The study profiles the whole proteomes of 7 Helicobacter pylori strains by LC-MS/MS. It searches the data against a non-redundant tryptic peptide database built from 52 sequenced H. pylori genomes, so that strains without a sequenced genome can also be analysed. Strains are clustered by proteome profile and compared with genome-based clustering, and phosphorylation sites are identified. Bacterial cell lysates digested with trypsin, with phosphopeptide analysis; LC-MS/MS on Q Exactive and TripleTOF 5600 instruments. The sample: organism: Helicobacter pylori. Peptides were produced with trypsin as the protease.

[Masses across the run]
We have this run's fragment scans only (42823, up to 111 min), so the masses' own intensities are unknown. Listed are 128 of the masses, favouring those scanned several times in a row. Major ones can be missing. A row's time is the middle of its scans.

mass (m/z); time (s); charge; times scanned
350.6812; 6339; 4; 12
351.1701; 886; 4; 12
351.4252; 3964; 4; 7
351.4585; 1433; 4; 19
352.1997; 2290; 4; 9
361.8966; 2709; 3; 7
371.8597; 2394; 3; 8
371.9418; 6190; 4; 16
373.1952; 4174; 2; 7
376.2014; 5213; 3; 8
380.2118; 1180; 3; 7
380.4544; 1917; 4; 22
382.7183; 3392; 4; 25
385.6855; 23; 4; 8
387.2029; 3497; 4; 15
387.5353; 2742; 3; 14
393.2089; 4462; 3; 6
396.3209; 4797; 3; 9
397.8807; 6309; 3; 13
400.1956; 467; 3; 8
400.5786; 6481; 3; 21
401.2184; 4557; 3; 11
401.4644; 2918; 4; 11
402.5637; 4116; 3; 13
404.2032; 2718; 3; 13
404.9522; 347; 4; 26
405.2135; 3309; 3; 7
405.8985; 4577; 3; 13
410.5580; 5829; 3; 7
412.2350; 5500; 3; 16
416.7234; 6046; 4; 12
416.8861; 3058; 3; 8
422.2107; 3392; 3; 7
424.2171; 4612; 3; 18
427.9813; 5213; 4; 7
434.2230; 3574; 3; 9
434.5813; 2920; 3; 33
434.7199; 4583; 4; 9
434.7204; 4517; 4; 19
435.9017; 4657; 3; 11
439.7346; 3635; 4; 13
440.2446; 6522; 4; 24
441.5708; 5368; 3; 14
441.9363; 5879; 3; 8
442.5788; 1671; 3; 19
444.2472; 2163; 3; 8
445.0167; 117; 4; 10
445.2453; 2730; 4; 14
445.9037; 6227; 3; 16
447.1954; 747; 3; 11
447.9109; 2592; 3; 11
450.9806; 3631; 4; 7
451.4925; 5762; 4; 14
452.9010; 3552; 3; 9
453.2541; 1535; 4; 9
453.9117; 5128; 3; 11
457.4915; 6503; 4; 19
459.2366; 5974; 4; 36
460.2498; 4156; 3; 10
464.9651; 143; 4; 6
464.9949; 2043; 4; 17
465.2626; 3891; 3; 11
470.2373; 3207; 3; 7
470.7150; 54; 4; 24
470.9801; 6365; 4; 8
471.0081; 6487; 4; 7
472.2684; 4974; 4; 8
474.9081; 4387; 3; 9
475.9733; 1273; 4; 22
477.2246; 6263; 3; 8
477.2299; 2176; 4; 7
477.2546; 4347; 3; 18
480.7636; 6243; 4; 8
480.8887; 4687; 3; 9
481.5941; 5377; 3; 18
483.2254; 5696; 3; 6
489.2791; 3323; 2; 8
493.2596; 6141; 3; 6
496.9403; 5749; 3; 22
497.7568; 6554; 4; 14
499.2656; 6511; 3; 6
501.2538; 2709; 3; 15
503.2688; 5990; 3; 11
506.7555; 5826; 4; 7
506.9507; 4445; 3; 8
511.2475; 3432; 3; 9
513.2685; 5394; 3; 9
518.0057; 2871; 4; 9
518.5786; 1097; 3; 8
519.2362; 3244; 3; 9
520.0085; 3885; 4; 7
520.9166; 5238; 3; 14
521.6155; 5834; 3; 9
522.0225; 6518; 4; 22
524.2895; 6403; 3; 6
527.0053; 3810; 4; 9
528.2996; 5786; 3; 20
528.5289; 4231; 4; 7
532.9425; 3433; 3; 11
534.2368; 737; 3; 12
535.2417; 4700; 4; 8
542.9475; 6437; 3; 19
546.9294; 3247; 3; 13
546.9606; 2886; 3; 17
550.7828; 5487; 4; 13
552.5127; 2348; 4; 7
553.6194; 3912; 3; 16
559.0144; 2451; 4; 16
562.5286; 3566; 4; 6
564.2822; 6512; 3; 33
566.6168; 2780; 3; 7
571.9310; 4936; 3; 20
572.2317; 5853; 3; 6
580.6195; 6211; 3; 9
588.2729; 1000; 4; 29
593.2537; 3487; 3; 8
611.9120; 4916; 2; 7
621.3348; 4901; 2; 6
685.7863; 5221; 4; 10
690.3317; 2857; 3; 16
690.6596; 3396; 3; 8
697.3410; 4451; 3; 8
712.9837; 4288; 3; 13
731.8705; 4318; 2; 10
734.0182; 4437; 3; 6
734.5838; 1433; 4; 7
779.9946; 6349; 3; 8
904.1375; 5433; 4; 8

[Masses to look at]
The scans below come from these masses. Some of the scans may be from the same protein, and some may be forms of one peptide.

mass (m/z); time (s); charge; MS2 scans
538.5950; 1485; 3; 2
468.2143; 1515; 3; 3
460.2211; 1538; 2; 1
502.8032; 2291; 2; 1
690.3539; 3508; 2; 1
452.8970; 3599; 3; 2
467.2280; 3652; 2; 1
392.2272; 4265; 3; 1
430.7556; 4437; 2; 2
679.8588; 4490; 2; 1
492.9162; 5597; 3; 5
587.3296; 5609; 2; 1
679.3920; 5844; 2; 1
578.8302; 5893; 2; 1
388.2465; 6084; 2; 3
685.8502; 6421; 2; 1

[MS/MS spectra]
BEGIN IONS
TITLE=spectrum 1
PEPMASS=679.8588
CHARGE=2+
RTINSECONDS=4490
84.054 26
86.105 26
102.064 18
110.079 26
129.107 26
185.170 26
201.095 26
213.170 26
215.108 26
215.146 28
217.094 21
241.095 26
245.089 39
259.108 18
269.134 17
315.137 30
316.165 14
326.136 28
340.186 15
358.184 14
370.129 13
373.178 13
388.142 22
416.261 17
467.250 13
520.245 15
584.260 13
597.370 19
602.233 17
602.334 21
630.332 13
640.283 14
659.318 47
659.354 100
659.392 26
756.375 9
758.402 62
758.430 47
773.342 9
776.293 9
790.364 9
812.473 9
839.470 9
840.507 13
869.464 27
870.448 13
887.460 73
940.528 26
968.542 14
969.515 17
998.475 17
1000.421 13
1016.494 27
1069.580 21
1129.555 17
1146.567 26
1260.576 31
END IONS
Peptide matches: unassigned

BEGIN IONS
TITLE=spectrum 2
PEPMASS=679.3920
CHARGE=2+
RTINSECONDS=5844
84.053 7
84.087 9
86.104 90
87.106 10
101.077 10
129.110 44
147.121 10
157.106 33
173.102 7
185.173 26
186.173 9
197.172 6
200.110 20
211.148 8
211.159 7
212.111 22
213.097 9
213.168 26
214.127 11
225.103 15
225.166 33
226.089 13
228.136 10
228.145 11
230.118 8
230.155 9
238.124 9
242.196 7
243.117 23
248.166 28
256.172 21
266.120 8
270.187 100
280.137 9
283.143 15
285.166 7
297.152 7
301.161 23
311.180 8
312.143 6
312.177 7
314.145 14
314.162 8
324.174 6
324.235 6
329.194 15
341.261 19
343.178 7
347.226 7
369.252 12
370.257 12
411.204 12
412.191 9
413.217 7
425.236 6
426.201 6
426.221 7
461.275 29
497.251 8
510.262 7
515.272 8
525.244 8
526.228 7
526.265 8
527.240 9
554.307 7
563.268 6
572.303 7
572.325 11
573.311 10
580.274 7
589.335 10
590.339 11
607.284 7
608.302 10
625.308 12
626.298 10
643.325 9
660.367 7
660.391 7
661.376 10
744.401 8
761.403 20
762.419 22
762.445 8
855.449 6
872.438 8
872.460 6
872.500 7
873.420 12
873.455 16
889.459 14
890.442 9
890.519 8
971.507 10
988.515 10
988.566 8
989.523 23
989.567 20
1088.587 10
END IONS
Peptide matches:
#1 GVLVVQ[Deamidated]TAQNVTK [60%]
#2 GVLVVQTAQ[Deamidated]NVTK [20%]
#3 GVLVVQTAQNVTK at M+1 [10%]
Ion assignments (best match): 248.17: y2, 347.23: y3, 461.28: y4, 589.34: y5, 660.37: y6, 761.40: y7, 890.44: y8, 989.52: y9, 1088.59: y10, 270.19: b3, 369.25: b4, 230.16: y2-H2O, 572.30: y5-NH3, 643.33: y6-NH3, 744.40: y7-NH3, 872.44: y8-H2O, 873.42: y8-NH3, 971.51: y9-H2O, 242.20: a3, 314.15: int(AQN), 413.22: int(AQNV)

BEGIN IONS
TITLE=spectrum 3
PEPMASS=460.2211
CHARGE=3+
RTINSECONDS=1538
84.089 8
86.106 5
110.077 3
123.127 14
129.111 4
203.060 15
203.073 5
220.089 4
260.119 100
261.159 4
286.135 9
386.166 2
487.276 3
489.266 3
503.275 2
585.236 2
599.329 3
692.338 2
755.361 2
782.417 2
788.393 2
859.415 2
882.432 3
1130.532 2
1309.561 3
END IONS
Peptide matches:
#1 LFGNSNNNNSGLK [60%]
Ion assignments: 261.16: b2

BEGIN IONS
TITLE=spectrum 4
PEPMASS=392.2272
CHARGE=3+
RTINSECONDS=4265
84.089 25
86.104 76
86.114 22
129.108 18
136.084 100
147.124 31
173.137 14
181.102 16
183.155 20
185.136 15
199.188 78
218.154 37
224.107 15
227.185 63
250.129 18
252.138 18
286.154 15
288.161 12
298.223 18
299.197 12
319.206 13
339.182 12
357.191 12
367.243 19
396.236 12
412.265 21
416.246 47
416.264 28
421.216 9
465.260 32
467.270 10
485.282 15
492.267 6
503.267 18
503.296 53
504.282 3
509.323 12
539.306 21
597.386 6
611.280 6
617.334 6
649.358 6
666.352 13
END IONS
Peptide matches:
#1 ILANPYSPTAK [99%]
Ion assignments: 218.15: y2, 319.21: y3, 416.25: y4, 503.30: y5, 666.35: y6, 227.19: b2, 298.22: b3, 412.27: b4, 509.32: b5, 129.11: y1-H2O, 485.28: y5-H2O, 649.36: y6-NH3, 199.19: a2, 357.19: int(SPTA), 396.24: int(LANP)

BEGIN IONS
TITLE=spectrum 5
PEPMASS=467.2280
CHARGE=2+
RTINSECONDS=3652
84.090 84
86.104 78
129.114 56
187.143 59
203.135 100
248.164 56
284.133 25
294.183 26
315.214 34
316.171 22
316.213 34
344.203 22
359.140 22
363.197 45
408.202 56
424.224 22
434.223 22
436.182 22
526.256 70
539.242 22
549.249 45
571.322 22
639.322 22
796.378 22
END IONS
Peptide matches:
#1 M[Oxidation]FIYDTK [99%]
Ion assignments: 248.16: y2, 363.20: y3, 526.26: y4, 408.20: b3, 344.20: b3-CH4SO, 424.22: int(FIY)

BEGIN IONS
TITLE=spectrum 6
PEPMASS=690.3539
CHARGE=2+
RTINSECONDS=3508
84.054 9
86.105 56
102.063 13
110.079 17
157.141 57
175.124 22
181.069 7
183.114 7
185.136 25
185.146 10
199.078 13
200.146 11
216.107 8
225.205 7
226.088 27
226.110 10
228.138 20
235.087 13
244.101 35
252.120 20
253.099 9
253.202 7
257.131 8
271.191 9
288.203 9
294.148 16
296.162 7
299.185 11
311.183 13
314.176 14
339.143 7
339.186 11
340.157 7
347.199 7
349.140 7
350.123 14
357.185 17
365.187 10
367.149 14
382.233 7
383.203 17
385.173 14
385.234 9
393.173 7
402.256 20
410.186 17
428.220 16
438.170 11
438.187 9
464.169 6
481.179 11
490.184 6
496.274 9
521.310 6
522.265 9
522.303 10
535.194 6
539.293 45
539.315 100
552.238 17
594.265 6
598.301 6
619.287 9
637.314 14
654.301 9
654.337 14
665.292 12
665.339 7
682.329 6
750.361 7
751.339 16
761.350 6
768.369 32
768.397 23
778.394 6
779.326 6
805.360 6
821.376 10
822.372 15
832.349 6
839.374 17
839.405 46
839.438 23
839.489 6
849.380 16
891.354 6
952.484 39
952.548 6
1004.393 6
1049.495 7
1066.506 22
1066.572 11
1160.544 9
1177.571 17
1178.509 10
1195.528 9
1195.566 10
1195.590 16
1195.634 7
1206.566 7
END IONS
Peptide matches:
#1 AIENLANDHNIR [99%]
Ion assignments: 175.12: y1, 288.20: y2, 402.26: y3, 539.32: y4, 654.34: y5, 768.37: y6, 839.41: y7, 952.48: y8, 1066.51: y9, 1195.59: y10, 598.30: y10 2+, 185.14: b2, 314.18: b3, 428.22: b4, 385.23: y3-NH3, 522.27: y4-NH3, 637.31: y5-NH3, 750.36: y6-H2O, 751.34: y6-NH3, 821.38: y7-H2O, 822.37: y7-NH3, 1049.50: y9-NH3, 1177.57: y10-H2O, 1178.51: y10-NH3, 296.16: b3-H2O, 157.14: a2, 357.19: int(IEN), 481.18: int(NDHN)

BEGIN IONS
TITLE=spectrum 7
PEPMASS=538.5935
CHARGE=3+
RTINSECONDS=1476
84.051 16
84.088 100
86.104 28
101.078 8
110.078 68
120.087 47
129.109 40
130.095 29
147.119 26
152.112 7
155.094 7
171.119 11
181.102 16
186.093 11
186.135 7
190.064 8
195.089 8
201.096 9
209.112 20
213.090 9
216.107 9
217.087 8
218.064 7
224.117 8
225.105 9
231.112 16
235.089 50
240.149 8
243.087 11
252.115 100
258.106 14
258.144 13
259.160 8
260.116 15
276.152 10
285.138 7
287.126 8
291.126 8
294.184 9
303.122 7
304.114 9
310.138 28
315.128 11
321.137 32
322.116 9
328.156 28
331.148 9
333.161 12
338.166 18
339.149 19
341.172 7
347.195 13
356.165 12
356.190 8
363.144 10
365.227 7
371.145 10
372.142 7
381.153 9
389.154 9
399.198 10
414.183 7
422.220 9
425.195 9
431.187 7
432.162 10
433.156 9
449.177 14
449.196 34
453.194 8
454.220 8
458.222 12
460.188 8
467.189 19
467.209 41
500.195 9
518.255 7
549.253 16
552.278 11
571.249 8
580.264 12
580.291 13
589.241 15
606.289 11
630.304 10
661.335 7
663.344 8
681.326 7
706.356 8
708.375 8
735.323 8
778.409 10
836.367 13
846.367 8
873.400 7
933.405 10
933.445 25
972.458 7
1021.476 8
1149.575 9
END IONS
Peptide matches:
#1 NHSKLTPTEMQAEK [90%]
Ion assignments: 276.15: y2, 347.20: y3, 606.29: y5, 735.32: y6, 836.37: y7, 933.45: y8, 467.21: y8 2+, 252.12: b2, 339.15: b3, 341.17: b6 2+, 778.41: b7, 258.14: y2-H2O, 458.22: y4-NH3, 589.24: y5-NH3, 235.09: b2-NH3, 321.14: b3-H2O, 322.12: b3-NH3, 663.34: b6-H2O, 661.34: b12-NH3 2+, 224.12: a2, 460.19: int(EMQA)

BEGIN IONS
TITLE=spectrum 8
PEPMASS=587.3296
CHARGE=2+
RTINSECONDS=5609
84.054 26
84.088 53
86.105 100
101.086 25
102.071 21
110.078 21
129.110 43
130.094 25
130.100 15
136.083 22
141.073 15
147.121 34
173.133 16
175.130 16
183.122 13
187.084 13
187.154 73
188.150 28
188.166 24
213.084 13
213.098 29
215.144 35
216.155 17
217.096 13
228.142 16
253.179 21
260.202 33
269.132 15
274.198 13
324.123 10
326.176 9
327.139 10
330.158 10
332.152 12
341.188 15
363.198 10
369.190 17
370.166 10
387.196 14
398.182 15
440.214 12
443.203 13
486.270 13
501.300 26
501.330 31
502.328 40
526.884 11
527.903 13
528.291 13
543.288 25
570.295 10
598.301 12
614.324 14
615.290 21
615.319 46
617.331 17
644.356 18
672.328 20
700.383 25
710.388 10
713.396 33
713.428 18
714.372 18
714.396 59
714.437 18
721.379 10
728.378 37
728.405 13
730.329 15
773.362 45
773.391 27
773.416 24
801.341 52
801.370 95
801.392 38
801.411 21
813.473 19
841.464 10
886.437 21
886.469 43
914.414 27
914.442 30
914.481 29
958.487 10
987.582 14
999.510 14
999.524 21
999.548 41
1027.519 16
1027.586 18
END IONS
Peptide matches:
#1 ADSIREELLK [90%]
Ion assignments: 260.20: y2, 502.33: y4, 987.58: y8, 387.20: b4, 543.29: b5, 672.33: b6, 801.37: b7, 914.44: b8, 1027.52: b9, 614.32: y5-NH3, 369.19: b4-H2O, 886.47: a8, 999.55: a9, 129.11: imm R

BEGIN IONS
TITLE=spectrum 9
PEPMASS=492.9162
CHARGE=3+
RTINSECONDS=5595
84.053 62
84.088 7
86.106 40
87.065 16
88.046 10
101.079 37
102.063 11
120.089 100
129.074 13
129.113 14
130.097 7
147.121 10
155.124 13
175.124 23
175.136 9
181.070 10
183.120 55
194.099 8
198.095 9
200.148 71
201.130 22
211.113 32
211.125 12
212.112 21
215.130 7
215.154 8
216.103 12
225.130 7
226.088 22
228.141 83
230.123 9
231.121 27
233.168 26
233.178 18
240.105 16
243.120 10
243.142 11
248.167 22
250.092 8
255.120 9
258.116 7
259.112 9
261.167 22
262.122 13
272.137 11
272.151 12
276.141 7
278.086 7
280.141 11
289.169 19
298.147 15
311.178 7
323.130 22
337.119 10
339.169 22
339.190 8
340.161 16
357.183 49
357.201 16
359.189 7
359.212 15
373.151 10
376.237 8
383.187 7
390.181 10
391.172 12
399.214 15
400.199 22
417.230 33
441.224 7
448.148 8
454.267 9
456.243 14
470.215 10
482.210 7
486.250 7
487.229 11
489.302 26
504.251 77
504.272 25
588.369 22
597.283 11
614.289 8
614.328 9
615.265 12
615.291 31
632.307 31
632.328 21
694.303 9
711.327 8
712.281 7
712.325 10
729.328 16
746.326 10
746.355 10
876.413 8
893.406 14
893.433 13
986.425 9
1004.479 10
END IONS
Peptide matches:
#1 NLEVQFNQSQNR [99%]
Ion assignments: 175.12: y1, 289.17: y2, 417.23: y3, 504.25: y4, 632.31: y5, 746.36: y6, 893.43: y7, 228.14: b2, 357.18: b3, 456.24: b4, 272.14: y2-NH3, 399.21: y3-H2O, 400.20: y3-NH3, 486.25: y4-H2O, 614.29: y5-H2O, 615.29: y5-NH3, 729.33: y6-NH3, 876.41: y7-NH3, 1004.48: y8-NH3, 211.11: b2-NH3, 339.17: b3-H2O, 340.16: b3-NH3, 200.15: a2, 487.23: p-NH3 3+, 390.18: int(QFN), 129.11: imm R

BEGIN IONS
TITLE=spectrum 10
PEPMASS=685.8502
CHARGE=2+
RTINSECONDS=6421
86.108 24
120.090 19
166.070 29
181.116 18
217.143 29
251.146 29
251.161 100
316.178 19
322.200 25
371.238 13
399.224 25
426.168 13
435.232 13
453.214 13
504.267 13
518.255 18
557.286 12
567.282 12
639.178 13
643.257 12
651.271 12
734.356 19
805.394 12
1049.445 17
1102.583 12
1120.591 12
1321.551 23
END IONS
Peptide matches:
#1 LHAPFATEDEIK [90%]
Ion assignments: 504.27: y4, 734.36: y6, 805.39: y7, 1120.59: y10, 251.15: b2, 322.20: b3, 371.24: y3-H2O, 1102.58: y10-H2O

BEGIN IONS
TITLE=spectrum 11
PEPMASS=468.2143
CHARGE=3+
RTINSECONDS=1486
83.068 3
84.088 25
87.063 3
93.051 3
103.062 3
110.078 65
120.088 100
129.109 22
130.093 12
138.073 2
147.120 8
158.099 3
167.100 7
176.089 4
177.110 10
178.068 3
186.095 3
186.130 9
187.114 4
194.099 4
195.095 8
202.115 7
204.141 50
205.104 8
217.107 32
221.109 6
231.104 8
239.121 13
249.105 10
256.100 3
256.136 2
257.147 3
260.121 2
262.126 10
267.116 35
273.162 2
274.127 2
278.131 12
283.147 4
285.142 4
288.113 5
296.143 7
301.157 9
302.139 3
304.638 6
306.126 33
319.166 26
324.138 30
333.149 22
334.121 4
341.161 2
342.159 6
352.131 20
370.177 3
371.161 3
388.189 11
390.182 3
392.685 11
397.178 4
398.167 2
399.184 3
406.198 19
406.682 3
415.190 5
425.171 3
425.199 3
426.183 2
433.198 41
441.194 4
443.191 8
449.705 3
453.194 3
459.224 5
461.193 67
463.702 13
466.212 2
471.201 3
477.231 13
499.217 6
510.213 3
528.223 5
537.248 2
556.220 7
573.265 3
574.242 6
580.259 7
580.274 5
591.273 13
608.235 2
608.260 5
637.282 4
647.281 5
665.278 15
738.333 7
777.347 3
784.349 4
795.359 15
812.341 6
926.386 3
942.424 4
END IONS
Peptide matches:
#1 EERSYFLSDEK [90%]
Ion assignments: 591.27: y5, 296.14: y5 2+, 738.33: y6, 637.28: y10 2+, 425.20: y10 3+, 415.19: b3, 665.28: b5, 333.15: b5 2+, 812.34: b6, 406.68: b6 2+, 461.19: y4-NH3, 573.27: y5-H2O, 574.24: y5-NH3, 397.18: b3-H2O, 398.17: b3-NH3, 647.28: b5-H2O, 324.14: b5-H2O 2+, 795.36: b6-NH3, 231.10: a2, 784.35: a6, 129.11: imm R

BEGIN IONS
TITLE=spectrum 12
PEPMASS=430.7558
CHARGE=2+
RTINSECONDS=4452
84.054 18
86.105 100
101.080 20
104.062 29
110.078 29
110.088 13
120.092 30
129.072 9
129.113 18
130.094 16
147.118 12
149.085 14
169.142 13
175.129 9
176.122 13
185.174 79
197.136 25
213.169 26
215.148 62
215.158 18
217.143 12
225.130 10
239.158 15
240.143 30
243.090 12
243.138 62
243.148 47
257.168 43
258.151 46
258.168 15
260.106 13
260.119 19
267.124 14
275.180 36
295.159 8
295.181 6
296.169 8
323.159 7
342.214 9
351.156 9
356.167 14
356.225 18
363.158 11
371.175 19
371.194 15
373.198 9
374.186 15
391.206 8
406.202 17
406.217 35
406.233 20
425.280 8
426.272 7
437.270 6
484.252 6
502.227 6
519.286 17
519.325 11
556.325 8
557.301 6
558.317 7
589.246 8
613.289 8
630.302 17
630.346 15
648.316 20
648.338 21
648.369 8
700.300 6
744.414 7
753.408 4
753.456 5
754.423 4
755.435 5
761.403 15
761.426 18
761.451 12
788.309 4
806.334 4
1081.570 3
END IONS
Peptide matches:
#1 VLEIMQK [99%]
Ion assignments: 147.12: y1, 275.18: y2, 406.22: y3, 519.29: y4, 648.34: y5, 761.43: y6, 213.17: b2, 342.21: b3, 257.17: y2-H2O, 258.15: y2-NH3, 630.35: y5-H2O, 744.41: y6-NH3, 437.27: b4-H2O, 185.17: a2, 258.17: y2-H2O iso1

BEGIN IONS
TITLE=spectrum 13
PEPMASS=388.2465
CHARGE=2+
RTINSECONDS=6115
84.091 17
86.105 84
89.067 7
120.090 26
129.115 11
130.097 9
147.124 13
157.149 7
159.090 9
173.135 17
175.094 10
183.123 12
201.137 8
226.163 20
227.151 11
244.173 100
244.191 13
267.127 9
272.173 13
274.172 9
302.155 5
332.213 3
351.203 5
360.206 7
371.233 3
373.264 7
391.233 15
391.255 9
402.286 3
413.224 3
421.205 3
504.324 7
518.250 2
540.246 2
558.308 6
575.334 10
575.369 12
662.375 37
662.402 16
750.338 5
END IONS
Peptide matches:
#1 ISALFPK [99%]
Ion assignments: 244.17: y2, 391.23: y3, 504.32: y4, 575.37: y5, 662.38: y6, 272.17: b3, 558.31: y5-NH3, 173.14: a2

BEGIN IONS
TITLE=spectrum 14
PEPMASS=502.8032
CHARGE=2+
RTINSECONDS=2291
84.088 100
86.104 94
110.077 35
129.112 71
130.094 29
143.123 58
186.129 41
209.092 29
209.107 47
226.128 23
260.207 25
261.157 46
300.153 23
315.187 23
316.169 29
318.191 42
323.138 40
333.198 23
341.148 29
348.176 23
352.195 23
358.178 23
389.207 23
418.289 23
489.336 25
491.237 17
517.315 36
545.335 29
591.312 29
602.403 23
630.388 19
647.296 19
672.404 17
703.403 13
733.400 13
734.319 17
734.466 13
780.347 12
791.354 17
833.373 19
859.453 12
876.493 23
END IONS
Peptide matches:
#1 KGFIAINNK [99%]
Ion assignments: 261.16: y2, 672.40: y6, 876.49: y8, 186.13: b2, 333.20: b3, 517.32: b5, 630.39: b6, 358.18: y3-NH3, 859.45: y8-NH3, 315.19: b3-H2O, 316.17: b3-NH3, 602.40: a6

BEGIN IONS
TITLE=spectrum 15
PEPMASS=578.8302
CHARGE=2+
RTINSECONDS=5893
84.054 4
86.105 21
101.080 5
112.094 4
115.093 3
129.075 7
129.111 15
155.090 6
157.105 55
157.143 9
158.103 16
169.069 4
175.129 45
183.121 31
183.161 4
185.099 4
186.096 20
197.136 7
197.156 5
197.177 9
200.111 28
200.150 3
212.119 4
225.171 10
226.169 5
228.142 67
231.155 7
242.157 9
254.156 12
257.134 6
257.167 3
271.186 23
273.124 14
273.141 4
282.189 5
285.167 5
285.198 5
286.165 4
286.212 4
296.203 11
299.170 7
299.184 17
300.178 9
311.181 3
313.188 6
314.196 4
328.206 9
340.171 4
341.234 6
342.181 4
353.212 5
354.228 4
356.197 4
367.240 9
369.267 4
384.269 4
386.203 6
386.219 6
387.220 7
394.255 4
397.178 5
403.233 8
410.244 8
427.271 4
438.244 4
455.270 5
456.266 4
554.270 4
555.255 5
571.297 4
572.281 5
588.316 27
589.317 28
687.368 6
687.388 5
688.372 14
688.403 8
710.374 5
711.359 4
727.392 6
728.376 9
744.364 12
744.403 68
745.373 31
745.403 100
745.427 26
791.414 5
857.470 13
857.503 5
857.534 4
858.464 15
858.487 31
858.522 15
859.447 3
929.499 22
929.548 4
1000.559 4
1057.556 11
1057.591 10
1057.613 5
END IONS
Peptide matches:
#1 VGAAIGVGQ[Deamidated]LDR [55%]
#2 VGAAIGVGQLDR at M+1 [35%]
Ion assignments (best match): 403.23: y3, 589.32: y5, 688.37: y6, 745.37: y7, 858.46: y8, 929.50: y9, 1000.56: y10, 1057.56: y11, 228.14: b3, 299.17: b4, 157.11: y1-H2O, 273.12: y2-NH3, 386.20: y3-NH3, 571.30: y5-H2O, 572.28: y5-NH3, 727.39: y7-H2O, 728.38: y7-NH3, 456.27: y9-H2O 2+, 394.26: b5-H2O, 313.19: int(GAAI), 129.11: imm R

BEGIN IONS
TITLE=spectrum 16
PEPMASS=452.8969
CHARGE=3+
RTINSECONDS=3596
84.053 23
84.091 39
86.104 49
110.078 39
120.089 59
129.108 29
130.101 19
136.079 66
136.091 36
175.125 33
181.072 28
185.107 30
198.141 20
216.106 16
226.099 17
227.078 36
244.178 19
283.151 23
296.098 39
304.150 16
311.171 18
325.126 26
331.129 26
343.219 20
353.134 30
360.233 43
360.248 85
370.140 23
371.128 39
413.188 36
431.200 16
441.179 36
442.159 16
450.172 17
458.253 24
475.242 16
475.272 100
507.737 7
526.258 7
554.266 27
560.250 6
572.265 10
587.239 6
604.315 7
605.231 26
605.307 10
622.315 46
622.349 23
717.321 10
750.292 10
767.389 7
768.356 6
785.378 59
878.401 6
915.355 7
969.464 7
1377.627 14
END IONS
Peptide matches:
#1 QDSGAIYFN[Deamidated]GKR [95%]
Ion assignments: 175.13: y1, 360.23: y3, 475.27: y4, 622.32: y5, 785.38: y6, 331.13: b3, 572.27: b6, 343.22: y3-NH3, 458.25: y4-NH3, 605.31: y5-NH3, 768.36: y6-NH3, 370.14: b4-H2O, 371.13: b4-NH3, 441.18: b5-H2O, 442.16: b5-NH3, 554.27: b6-H2O, 717.32: b7-H2O, 216.11: a2

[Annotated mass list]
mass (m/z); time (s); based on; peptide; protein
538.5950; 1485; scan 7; NHSKLTPTEMQAEK; hopJ
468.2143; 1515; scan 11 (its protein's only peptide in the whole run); EERSYFLSDEK; ATP-binding protein (A0ABD7CD40) (rests on one peptide)
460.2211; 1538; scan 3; LFGNSNNNNSGLK (uncertain); a variant or close relative of cagA, if the peptide is right
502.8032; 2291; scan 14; KGFIAINNK; Peptidylprolyl isomerase (A0A7K1P075)
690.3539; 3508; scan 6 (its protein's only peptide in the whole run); AIENLANDHNIR; nusG (rests on one peptide)
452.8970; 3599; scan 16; QDSGAIYFN[Deamidated]GKR; dppF
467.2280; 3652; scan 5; M[Oxidation]FIYDTK; cysS
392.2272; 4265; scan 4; ILANPYSPTAK; Outer membrane protein (A0A1Q9JBZ5)
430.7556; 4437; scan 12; VLEIMQK; dppF
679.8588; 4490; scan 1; unknown; -
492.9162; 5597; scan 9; NLEVQFNQSQNR; hopJ
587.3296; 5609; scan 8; ADSIREELLK; cysS
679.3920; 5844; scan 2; GVLVVQ[Deamidated]TAQNVTK (modification uncertain); rplW
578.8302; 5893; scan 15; VGAAIGVGQ[Deamidated]LDR (uncertain); guaB
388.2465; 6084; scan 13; ISALFPK; Peptidylprolyl isomerase (A0A7K1P075)
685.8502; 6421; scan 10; LHAPFATEDEIK; ftsK

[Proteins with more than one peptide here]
- Scans 5 and 8: 2 peptides of Cysteine--tRNA ligase (cysS, P41259). These scans cover residues 1-7 and 438-447 of its 465 residues.
- Scans 7 and 9: 2 peptides of Hop family outer membrane protein HopJ/HopK (hopJ, A0A7K1P273). These scans cover residues 87-100 and 149-160 of its 366 residues.
- Scans 12 and 16: 2 peptides of Dipeptide transport system ATP-binding protein (dppF, A0A238GU56). These scans cover residues 65-76 and 132-138 of its 268 residues.
- Scans 13 and 14: 2 peptides of Peptidylprolyl isomerase (F7218_04270, A0A7K1P075). These scans cover residues 165-171 and 425-433 of its 487 residues.